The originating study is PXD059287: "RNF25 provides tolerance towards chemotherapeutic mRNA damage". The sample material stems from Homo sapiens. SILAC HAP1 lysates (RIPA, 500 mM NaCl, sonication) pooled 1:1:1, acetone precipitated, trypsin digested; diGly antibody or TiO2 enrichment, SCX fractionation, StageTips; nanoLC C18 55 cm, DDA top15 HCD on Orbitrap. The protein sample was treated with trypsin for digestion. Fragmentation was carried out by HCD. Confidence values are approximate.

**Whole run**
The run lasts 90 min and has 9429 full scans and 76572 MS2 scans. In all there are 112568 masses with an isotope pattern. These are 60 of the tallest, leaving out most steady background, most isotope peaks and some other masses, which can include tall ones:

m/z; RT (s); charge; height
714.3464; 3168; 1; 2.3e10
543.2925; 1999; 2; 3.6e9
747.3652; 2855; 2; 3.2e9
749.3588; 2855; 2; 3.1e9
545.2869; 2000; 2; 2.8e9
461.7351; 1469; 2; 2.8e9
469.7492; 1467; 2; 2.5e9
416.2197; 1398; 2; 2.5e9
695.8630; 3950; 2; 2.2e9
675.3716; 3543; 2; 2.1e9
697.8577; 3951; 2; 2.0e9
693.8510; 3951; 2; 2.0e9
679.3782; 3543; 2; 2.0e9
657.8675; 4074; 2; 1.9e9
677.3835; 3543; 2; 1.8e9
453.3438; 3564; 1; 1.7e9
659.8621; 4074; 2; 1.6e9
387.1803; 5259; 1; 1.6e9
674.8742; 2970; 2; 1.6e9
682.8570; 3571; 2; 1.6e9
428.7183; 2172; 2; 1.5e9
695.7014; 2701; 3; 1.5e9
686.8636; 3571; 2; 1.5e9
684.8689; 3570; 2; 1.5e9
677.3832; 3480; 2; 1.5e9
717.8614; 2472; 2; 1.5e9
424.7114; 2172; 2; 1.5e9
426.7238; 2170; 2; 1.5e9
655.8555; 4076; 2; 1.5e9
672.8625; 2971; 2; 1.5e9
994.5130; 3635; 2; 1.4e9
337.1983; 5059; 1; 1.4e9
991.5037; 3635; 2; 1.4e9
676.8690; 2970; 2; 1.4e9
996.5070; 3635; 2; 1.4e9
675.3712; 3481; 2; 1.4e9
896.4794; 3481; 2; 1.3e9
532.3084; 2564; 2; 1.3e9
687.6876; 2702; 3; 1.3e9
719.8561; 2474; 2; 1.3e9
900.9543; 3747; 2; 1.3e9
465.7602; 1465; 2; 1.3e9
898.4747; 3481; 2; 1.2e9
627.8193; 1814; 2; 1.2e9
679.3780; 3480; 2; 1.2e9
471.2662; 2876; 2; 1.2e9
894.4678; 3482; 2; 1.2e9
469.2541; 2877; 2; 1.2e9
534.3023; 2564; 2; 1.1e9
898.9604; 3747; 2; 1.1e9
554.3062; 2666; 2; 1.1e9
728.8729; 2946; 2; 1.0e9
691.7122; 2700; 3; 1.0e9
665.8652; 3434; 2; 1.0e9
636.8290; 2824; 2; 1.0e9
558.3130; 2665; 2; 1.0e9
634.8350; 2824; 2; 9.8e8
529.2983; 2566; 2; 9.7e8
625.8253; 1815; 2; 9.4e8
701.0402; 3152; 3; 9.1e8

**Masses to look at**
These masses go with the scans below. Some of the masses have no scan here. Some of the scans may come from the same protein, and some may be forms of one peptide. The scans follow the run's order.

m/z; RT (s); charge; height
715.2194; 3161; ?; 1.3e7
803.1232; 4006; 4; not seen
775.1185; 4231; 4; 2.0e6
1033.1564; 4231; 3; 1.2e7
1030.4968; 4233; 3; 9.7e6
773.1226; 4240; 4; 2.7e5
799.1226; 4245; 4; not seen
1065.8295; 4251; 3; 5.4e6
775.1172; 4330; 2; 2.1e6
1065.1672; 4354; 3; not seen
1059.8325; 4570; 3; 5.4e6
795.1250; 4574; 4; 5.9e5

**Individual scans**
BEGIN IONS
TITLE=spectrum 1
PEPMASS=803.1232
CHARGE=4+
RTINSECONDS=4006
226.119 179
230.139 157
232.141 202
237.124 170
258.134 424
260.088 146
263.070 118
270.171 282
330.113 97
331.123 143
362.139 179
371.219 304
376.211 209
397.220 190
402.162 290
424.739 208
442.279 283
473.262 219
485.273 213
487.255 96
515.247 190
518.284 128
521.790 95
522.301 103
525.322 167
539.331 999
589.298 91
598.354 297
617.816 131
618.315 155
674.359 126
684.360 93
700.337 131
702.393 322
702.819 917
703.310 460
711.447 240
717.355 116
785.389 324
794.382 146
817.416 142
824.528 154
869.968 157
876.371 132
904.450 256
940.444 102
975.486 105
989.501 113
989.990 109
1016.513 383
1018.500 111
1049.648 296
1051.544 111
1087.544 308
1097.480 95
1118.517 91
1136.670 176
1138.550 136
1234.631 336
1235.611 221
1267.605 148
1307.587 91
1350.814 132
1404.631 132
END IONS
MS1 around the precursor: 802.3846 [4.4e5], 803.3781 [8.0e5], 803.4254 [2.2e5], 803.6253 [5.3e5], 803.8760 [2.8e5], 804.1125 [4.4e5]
What it could be:
#1 SGDAAIVDM[+15.9949]VPGK[+114.0429]PM[+15.9949]C[+125.0477]VESFSDYPPLGR	0.90
Marked peaks: 232.141 (y2) | 442.279 (y4) | 539.331 (y5) | 270.171 (y5^2+) | 702.393 (y6) | 817.416 (y7) | 904.450 (y8) | 1138.550 (y10) | 1267.605 (y11) | 1404.631 (y23^2+) | 260.088 (b3) | 331.123 (b4) | 402.162 (b5) | 515.247 (b6) | 876.371 (b9) | 522.301 (y5-NH3) | 362.139 (VDM[+15.9949] internal) | 397.220 (PGK[+114.0429] internal)

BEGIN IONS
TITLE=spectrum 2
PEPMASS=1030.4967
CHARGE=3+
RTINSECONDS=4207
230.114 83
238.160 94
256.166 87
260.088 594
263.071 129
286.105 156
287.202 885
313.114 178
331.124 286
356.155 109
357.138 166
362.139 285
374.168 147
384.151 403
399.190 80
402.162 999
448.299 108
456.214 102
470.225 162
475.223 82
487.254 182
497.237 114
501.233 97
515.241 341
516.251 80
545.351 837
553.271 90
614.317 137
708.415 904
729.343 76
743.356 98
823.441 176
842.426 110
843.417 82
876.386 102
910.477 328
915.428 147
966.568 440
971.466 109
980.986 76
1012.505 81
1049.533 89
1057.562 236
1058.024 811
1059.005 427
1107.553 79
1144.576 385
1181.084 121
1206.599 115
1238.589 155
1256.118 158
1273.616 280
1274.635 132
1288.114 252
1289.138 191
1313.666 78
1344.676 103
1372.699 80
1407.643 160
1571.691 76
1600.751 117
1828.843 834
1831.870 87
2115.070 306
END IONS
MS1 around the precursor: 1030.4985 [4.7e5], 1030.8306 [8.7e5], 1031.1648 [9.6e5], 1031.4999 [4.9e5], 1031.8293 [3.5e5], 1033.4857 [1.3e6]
Compared with scan 1, this peptide measures about 120.00 Da lighter. The peaks in common include that scan's b3, b4, b5, b6 and b9.
What it could be:
#1 SGDAAIVDM[+15.9949]VPGK[+4.0251]PMC[+125.0477]VESFSDYPPLGR[+6.0201]	0.90
Marked peaks: 238.160 (y2) | 448.299 (y4) | 545.351 (y5) | 708.415 (y6) | 823.441 (y7) | 910.477 (y8) | 1144.576 (y10) | 1273.616 (y11) | 1372.699 (y12) | 1600.751 (y13) | 1828.843 (y15) | 980.986 (y16^2+) | 1058.024 (y18^2+) | 1107.553 (y19^2+) | 1181.084 (y20^2+) | 1238.589 (y21^2+) | 1288.114 (y22^2+) | 1344.676 (y23^2+) | 260.088 (b3) | 331.124 (b4) | 402.162 (b5) | 515.241 (b6) | 614.317 (b7) | 729.343 (b8) | 876.386 (b9) | 1256.118 (y22-CH4SO^2+) | 313.114 (b4-H2O) | 384.151 (b5-H2O) | 497.237 (b6-H2O) | 374.168 (a5) | 487.254 (a6) | 256.166 (AAI internal) | 263.071 (DM[+15.9949] internal) | 287.202 (PGK[+4.0251] internal) | 362.139 (VDM[+15.9949] internal) | 475.223 (IVDM[+15.9949] internal) | 743.356 (PGK[+4.0251]PMC[+125.0477] internal)

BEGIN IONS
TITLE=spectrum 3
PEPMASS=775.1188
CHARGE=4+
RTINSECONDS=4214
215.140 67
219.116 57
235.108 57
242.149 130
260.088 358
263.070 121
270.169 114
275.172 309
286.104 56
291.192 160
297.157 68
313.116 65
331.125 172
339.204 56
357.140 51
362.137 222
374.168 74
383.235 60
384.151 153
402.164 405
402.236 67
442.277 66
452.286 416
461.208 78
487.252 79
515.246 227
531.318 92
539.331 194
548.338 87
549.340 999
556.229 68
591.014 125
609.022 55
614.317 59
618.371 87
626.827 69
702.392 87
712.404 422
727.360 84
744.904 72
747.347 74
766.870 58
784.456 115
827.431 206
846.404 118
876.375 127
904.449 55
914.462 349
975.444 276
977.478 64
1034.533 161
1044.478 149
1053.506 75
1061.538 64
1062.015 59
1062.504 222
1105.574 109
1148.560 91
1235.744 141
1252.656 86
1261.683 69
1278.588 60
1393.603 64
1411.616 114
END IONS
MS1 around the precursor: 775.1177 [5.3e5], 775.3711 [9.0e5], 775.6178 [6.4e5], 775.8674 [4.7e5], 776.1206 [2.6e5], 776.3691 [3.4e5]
Relative to scan 1, this peptide measures about 112.02 Da lighter. Shared peaks include scan 1's b3, b4, b5, b6 and b9.
What it could be:
#1 SGDAAIVDM[+15.9949]VPGK[+8.0142]PMC[+125.0477]VESFSDYPPLGR[+10.0083]	0.90
Marked peaks: 242.149 (y2) | 452.286 (y4) | 549.340 (y5) | 275.172 (y5^2+) | 712.404 (y6) | 827.431 (y7) | 914.462 (y8) | 1061.538 (y9) | 1148.560 (y10) | 1062.015 (y18^2+) | 260.088 (b3) | 331.125 (b4) | 402.164 (b5) | 515.246 (b6) | 614.317 (b7) | 876.375 (b9) | 975.444 (b10) | 313.116 (b4-H2O) | 384.151 (b5-H2O) | 374.168 (a5) | 487.252 (a6) | 235.108 (SF internal) | 263.070 (DM[+15.9949] internal) | 291.192 (PGK[+8.0142] internal) | 362.137 (VDM[+15.9949] internal) | 461.208 (VDM[+15.9949]V internal) | 556.229 (PMC[+125.0477]V internal) | 747.347 (PGK[+8.0142]PMC[+125.0477] internal)

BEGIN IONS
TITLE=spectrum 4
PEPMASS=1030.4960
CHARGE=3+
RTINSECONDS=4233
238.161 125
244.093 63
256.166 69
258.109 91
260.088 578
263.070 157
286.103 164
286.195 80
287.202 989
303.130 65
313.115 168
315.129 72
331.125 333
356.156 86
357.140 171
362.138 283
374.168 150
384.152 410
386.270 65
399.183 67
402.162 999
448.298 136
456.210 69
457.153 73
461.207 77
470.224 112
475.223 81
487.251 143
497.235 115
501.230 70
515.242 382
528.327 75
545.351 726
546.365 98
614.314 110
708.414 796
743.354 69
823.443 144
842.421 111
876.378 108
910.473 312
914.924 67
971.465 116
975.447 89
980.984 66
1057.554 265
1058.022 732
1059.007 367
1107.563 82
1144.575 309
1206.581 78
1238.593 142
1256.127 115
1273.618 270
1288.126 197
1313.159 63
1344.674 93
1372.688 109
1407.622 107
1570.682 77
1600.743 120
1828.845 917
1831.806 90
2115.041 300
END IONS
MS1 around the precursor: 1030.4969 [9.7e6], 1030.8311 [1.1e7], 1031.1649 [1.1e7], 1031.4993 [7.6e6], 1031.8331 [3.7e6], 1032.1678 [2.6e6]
The same precursor as scan 2 and at about the same time. Recurring here: that scan's y13, y15, y16^2+, y18^2+, y19^2+, y21^2+, y22^2+ and y23^2+.
What it could be:
#1 SGDAAIVDM[+15.9949]VPGK[+4.0251]PMC[+125.0477]VESFSDYPPLGR[+6.0201]	0.90
Marked peaks: 238.161 (y2) | 448.298 (y4) | 545.351 (y5) | 708.414 (y6) | 823.443 (y7) | 910.473 (y8) | 1144.575 (y10) | 1273.618 (y11) | 1372.688 (y12) | 1600.743 (y13) | 1828.845 (y15) | 914.924 (y15^2+) | 980.984 (y16^2+) | 2115.041 (y18) | 1058.022 (y18^2+) | 1107.563 (y19^2+) | 1238.593 (y21^2+) | 1288.126 (y22^2+) | 1344.674 (y23^2+) | 260.088 (b3) | 331.125 (b4) | 402.162 (b5) | 515.242 (b6) | 614.314 (b7) | 876.378 (b9) | 975.447 (b10) | 528.327 (y5-NH3) | 1206.581 (y21-CH4SO^2+) | 1256.127 (y22-CH4SO^2+) | 313.115 (b4-H2O) | 384.152 (b5-H2O) | 497.235 (b6-H2O) | 303.130 (a4) | 374.168 (a5) | 487.251 (a6) | 244.093 (GDA internal) | 256.166 (AAI internal) | 258.109 (DAA internal) | 263.070 (DM[+15.9949] internal) | 287.202 (PGK[+4.0251] internal) | 315.129 (GDAA internal) | 362.138 (VDM[+15.9949] internal) | 386.270 (VPGK[+4.0251] internal) | 461.207 (VDM[+15.9949]V internal) | 475.223 (IVDM[+15.9949] internal) | 743.354 (PGK[+4.0251]PMC[+125.0477] internal)

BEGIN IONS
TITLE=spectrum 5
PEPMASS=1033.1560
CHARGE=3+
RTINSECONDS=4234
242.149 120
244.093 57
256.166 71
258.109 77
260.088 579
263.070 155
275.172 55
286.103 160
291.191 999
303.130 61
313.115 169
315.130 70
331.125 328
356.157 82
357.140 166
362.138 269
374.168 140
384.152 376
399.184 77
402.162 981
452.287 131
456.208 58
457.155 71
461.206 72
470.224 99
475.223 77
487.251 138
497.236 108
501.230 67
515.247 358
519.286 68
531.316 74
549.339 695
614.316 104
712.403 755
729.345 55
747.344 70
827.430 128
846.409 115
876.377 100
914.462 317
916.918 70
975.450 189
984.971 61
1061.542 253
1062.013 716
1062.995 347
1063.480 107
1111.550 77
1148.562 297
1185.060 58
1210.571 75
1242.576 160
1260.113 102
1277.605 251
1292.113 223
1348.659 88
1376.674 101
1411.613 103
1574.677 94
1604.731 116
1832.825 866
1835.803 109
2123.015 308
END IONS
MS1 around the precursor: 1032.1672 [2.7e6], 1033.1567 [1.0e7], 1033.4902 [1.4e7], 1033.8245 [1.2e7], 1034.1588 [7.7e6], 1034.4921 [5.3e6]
The same neutral mass as scan 3, in a different charge state and at about the same time. Recurring here: that scan's y4, y5, y5^2+, y6, y7, y8, y10 and y18^2+.
What it could be:
#1 SGDAAIVDM[+15.9949]VPGK[+8.0142]PMC[+125.0477]VESFSDYPPLGR[+10.0083]	0.90
Marked peaks: 242.149 (y2) | 452.287 (y4) | 549.339 (y5) | 275.172 (y5^2+) | 712.403 (y6) | 827.430 (y7) | 914.462 (y8) | 1148.562 (y10) | 1277.605 (y11) | 1376.674 (y12) | 1604.731 (y13) | 1832.825 (y15) | 916.918 (y15^2+) | 984.971 (y16^2+) | 2123.015 (y18) | 1062.013 (y18^2+) | 1111.550 (y19^2+) | 1185.060 (y20^2+) | 1242.576 (y21^2+) | 1292.113 (y22^2+) | 1348.659 (y23^2+) | 260.088 (b3) | 331.125 (b4) | 402.162 (b5) | 515.247 (b6) | 614.316 (b7) | 729.345 (b8) | 876.377 (b9) | 975.450 (b10) | 1210.571 (y21-CH4SO^2+) | 1260.113 (y22-CH4SO^2+) | 313.115 (b4-H2O) | 384.152 (b5-H2O) | 497.236 (b6-H2O) | 303.130 (a4) | 374.168 (a5) | 487.251 (a6) | 244.093 (GDA internal) | 256.166 (AAI internal) | 258.109 (DAA internal) | 263.070 (DM[+15.9949] internal) | 291.191 (PGK[+8.0142] internal) | 315.130 (GDAA internal) | 362.138 (VDM[+15.9949] internal) | 457.155 (PMC[+125.0477] internal) | 461.206 (VDM[+15.9949]V internal) | 475.223 (IVDM[+15.9949] internal) | 519.286 (PGK[+8.0142]PM internal) | 747.344 (PGK[+8.0142]PMC[+125.0477] internal)

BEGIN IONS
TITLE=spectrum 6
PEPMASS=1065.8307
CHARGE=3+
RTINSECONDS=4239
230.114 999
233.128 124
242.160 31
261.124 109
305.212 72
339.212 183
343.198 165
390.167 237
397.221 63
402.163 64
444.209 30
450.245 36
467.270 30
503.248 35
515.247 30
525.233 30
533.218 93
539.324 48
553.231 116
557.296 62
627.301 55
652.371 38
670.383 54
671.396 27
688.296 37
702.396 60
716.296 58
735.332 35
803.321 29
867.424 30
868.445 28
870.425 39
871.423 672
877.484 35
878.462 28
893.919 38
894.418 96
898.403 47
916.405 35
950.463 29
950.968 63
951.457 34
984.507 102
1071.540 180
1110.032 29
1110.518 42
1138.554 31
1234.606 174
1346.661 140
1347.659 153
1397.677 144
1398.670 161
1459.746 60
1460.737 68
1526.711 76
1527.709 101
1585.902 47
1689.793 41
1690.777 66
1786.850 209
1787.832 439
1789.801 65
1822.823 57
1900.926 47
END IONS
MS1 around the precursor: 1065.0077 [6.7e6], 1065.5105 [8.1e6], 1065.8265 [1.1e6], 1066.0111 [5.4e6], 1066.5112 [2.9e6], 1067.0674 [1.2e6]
What it could be:
#1 SGDAAIVDM[+15.9949]VPGK[+114.0429]PMC[+125.0477]VESFSDYPPLGR at M+2	0.55
Marked peaks: 702.396 (y6) | 1138.554 (y10) | 1822.823 (y15) | 402.163 (b5) | 515.247 (b6)

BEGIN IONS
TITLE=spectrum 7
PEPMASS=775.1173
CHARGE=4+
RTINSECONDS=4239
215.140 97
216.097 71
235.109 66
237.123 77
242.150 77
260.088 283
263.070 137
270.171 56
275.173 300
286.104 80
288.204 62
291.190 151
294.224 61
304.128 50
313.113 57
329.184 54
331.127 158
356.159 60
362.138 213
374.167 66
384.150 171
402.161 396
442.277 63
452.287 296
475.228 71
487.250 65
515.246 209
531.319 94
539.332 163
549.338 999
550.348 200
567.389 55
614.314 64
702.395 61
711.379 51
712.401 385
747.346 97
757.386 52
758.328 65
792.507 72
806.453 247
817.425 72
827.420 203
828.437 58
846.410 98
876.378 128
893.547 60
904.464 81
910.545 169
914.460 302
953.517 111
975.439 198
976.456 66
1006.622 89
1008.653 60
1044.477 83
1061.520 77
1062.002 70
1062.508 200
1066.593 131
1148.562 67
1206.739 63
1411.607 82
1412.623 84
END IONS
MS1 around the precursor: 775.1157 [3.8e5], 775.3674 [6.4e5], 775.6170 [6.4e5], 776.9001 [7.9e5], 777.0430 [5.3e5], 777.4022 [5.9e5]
Same precursor as scan 3 and at about the same time. Recurring here: scan 3's y5, y5^2+, y6, y7, y8, y9, y10 and y18^2+.
What it could be:
#1 SGDAAIVDM[+15.9949]VPGK[+8.0142]PMC[+125.0477]VESFSDYPPLGR[+10.0083]	0.90
Marked peaks: 242.150 (y2) | 452.287 (y4) | 549.338 (y5) | 275.173 (y5^2+) | 712.401 (y6) | 827.420 (y7) | 914.460 (y8) | 1061.520 (y9) | 1148.562 (y10) | 1062.002 (y18^2+) | 260.088 (b3) | 331.127 (b4) | 402.161 (b5) | 515.246 (b6) | 614.314 (b7) | 876.378 (b9) | 975.439 (b10) | 976.456 (y16-NH3^2+) | 313.113 (b4-H2O) | 384.150 (b5-H2O) | 374.167 (a5) | 487.250 (a6) | 235.109 (SF internal) | 263.070 (DM[+15.9949] internal) | 291.190 (PGK[+8.0142] internal) | 362.138 (VDM[+15.9949] internal) | 747.346 (PGK[+8.0142]PMC[+125.0477] internal)

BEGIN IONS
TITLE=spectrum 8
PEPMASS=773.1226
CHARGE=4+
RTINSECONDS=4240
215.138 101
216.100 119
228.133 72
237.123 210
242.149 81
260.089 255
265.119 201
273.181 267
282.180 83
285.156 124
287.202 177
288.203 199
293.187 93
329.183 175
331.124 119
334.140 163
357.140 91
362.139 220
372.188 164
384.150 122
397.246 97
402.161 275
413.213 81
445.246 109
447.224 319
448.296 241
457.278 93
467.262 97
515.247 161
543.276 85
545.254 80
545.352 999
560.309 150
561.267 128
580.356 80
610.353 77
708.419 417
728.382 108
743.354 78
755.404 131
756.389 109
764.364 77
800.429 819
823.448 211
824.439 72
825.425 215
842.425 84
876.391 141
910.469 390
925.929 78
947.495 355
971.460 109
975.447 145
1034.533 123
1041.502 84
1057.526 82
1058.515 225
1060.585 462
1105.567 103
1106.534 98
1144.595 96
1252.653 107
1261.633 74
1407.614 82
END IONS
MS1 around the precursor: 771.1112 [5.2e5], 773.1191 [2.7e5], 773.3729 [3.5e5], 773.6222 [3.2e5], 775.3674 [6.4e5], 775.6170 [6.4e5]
Same neutral mass as scan 4, at another charge and at about the same time. Recurring here: scan 4's b9, b10, y4, y5, y6, y7, y8 and y10.
What it could be:
#1 SGDAAIVDM[+15.9949]VPGK[+4.0251]PMC[+125.0477]VESFSDYPPLGR[+6.0201]	0.90
Marked peaks: 448.296 (y4) | 545.352 (y5) | 273.181 (y5^2+) | 708.419 (y6) | 823.448 (y7) | 910.469 (y8) | 1057.526 (y9) | 1144.595 (y10) | 260.089 (b3) | 331.124 (b4) | 402.161 (b5) | 515.247 (b6) | 876.391 (b9) | 975.447 (b10) | 1261.633 (b13) | 447.224 (y8-NH3^2+) | 384.150 (b5-H2O) | 287.202 (PGK[+4.0251] internal) | 362.139 (VDM[+15.9949] internal) | 743.354 (PGK[+4.0251]PMC[+125.0477] internal)

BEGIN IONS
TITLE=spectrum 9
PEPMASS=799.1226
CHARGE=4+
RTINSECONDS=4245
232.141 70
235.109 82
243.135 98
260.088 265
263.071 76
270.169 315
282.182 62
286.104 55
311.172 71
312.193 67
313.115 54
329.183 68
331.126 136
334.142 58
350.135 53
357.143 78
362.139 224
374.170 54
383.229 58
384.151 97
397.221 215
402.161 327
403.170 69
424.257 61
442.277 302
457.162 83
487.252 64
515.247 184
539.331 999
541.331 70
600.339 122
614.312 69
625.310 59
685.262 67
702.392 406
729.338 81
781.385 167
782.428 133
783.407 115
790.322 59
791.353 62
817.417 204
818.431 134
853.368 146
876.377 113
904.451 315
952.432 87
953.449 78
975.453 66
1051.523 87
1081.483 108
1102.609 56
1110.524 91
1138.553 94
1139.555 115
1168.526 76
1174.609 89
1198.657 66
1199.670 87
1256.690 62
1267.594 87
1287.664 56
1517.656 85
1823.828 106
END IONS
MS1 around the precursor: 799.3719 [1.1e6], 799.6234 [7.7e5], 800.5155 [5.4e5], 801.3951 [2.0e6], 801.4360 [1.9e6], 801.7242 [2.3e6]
Against scan 1, this peptide measures about 16.00 Da lighter. Shared peaks include scan 1's y4, y5, y5^2+, y6, y7, y8, y10 and y11.
What it could be:
#1 SGDAAIVDM[+15.9949]VPGK[+114.0429]PMC[+125.0477]VESFSDYPPLGR	0.90
Marked peaks: 232.141 (y2) | 442.277 (y4) | 539.331 (y5) | 270.169 (y5^2+) | 702.392 (y6) | 817.417 (y7) | 904.451 (y8) | 1051.523 (y9) | 1138.553 (y10) | 1267.594 (y11) | 260.088 (b3) | 331.126 (b4) | 402.161 (b5) | 515.247 (b6) | 614.312 (b7) | 729.338 (b8) | 876.377 (b9) | 975.453 (b10) | 313.115 (b4-H2O) | 384.151 (b5-H2O) | 374.170 (a5) | 487.252 (a6) | 235.109 (SF internal) | 263.071 (DM[+15.9949] internal) | 350.135 (FSD internal) | 362.139 (VDM[+15.9949] internal) | 397.221 (PGK[+114.0429] internal) | 625.310 (PGK[+114.0429]PM internal) | 853.368 (PGK[+114.0429]PMC[+125.0477] internal) | 1139.555 (y10 13C)

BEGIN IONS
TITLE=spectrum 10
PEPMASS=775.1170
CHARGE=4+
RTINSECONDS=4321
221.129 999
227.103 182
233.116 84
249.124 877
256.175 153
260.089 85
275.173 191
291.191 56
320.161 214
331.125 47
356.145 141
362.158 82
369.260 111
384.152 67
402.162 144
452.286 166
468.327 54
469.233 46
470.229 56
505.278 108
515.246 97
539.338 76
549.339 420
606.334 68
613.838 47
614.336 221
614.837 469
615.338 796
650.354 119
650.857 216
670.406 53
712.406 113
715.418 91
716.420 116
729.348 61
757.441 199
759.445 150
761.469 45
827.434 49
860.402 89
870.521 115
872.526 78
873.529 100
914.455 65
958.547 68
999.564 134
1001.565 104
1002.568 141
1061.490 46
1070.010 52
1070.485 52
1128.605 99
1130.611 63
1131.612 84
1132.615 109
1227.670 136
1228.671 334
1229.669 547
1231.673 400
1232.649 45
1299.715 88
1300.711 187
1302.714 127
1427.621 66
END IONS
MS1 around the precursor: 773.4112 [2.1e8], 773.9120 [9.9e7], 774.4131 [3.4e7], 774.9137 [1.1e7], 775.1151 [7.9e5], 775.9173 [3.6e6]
Same precursor as scan 7. A modification may sit on another residue here, which would move the fragments between the two sites. Shared peaks include that scan's b5, b6, y4, y5, y5^2+, y6, y7 and y8.
What it could be:
#1 SGDAAIVDMVPGK[+8.0142]PM[+15.9949]C[+125.0477]VESFSDYPPLGR[+10.0083]	0.75
#2 SGDAAIVDM[+15.9949]VPGK[+8.0142]PMC[+125.0477]VESFSDYPPLGR[+10.0083]	0.10
Marked peaks (best match): 452.286 (y4) | 549.339 (y5) | 275.173 (y5^2+) | 712.406 (y6) | 827.434 (y7) | 914.455 (y8) | 1070.010 (y18^2+) | 260.089 (b3) | 331.125 (b4) | 402.162 (b5) | 515.246 (b6) | 729.348 (b8) | 1061.490 (y18-NH3^2+) | 384.152 (b5-H2O)

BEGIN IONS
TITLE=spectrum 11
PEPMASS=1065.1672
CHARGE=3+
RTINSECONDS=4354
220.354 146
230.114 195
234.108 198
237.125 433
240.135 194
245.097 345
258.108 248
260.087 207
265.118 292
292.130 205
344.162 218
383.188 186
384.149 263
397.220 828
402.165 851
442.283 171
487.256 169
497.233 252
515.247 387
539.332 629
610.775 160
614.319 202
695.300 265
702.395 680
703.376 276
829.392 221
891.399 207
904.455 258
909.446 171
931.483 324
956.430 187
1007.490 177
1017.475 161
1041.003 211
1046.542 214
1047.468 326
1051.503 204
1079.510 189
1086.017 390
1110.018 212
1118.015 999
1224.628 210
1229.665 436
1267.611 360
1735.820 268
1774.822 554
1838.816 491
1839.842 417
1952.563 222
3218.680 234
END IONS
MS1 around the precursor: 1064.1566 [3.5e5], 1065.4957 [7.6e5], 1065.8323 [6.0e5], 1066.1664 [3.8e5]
The same neutral mass as scan 9, in a different charge state, but 2 min later. A modification may sit on another residue here, which would move the fragments between the two sites. Recurring here: scan 9's b5, b6, b7, y4, y5, y6, y8 and y11.
What it could be:
#1 SGDAAIVDMVPGK[+114.0429]PM[+15.9949]C[+125.0477]VESFSDYPPLGR	0.90
Marked peaks: 442.283 (y4) | 539.332 (y5) | 702.395 (y6) | 904.455 (y8) | 1267.611 (y11) | 1838.816 (y15) | 1118.015 (y18^2+) | 260.087 (b3) | 402.165 (b5) | 515.247 (b6) | 614.319 (b7) | 1774.822 (y15-CH4SO) | 1086.017 (y18-CH4SO^2+) | 384.149 (b5-H2O) | 497.233 (b6-H2O) | 487.256 (a6) | 258.108 (DAA internal) | 397.220 (PGK[+114.0429] internal)

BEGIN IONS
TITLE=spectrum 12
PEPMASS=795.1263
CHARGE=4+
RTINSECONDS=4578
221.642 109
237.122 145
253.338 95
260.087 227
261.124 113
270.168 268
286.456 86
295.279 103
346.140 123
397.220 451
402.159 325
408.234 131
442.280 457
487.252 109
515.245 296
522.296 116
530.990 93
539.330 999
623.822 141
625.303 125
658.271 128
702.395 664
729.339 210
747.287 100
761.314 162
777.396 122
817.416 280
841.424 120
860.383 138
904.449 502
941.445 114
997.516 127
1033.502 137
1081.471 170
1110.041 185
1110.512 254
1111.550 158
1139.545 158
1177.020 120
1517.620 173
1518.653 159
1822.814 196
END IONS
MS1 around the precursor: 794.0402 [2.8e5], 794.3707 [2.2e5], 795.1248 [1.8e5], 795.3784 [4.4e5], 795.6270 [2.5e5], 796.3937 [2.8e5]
Against scan 9, the neutral mass is about 15.99 Da lighter. The peaks in common include that scan's b6, b8, y4, y5, y5^2+, y6, y7 and y8. Shifted by that mass: scan 9's b9 to 860.383.
What it could be:
#1 SGDAAIVDMVPGK[+114.0429]PMC[+125.0477]VESFSDYPPLGR	0.90
Marked peaks: 442.280 (y4) | 221.642 (y4^2+) | 539.330 (y5) | 270.168 (y5^2+) | 702.395 (y6) | 817.416 (y7) | 904.449 (y8) | 1822.814 (y15) | 260.087 (b3) | 402.159 (b5) | 515.245 (b6) | 729.339 (b8) | 860.383 (b9) | 522.296 (y5-NH3) | 1033.502 (y9-H2O) | 625.303 (y11-H2O^2+) | 941.445 (b10-H2O) | 487.252 (a6) | 261.124 (YP internal) | 346.140 (VDM internal) | 397.220 (PGK[+114.0429] internal)

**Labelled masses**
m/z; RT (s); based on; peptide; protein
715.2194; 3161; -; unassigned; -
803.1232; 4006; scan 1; SGDAAIVDM[+15.9949]VPGK[+114.0429]PM[+15.9949]C[+125.0477]VESFSDYPPLGR; EEF1A1 (or a close relative)
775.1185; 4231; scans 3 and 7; SGDAAIVDM[+15.9949]VPGK[+8.0142]PMC[+125.0477]VESFSDYPPLGR[+10.0083]; EEF1A1 (or a close relative)
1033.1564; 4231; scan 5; SGDAAIVDM[+15.9949]VPGK[+8.0142]PMC[+125.0477]VESFSDYPPLGR[+10.0083]; EEF1A1 (or a close relative)
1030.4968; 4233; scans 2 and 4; SGDAAIVDM[+15.9949]VPGK[+4.0251]PMC[+125.0477]VESFSDYPPLGR[+6.0201]; EEF1A1 (or a close relative)
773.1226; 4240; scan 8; SGDAAIVDM[+15.9949]VPGK[+4.0251]PMC[+125.0477]VESFSDYPPLGR[+6.0201]; EEF1A1 (or a close relative)
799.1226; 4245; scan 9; SGDAAIVDM[+15.9949]VPGK[+114.0429]PMC[+125.0477]VESFSDYPPLGR; EEF1A1 (or a close relative)
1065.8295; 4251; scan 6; SGDAAIVDM[+15.9949]VPGK[+114.0429]PMC[+125.0477]VESFSDYPPLGR at M+2 (uncertain); EEF1A1 (or a close relative), if the peptide is right
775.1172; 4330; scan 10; SGDAAIVDMVPGK[+8.0142]PM[+15.9949]C[+125.0477]VESFSDYPPLGR[+10.0083] (site uncertain); EEF1A1 (or a close relative)
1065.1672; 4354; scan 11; SGDAAIVDMVPGK[+114.0429]PM[+15.9949]C[+125.0477]VESFSDYPPLGR; EEF1A1 (or a close relative)
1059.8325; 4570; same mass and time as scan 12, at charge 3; SGDAAIVDMVPGK[+114.0429]PMC[+125.0477]VESFSDYPPLGR; EEF1A1 (or a close relative)
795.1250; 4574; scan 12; SGDAAIVDMVPGK[+114.0429]PMC[+125.0477]VESFSDYPPLGR; EEF1A1 (or a close relative)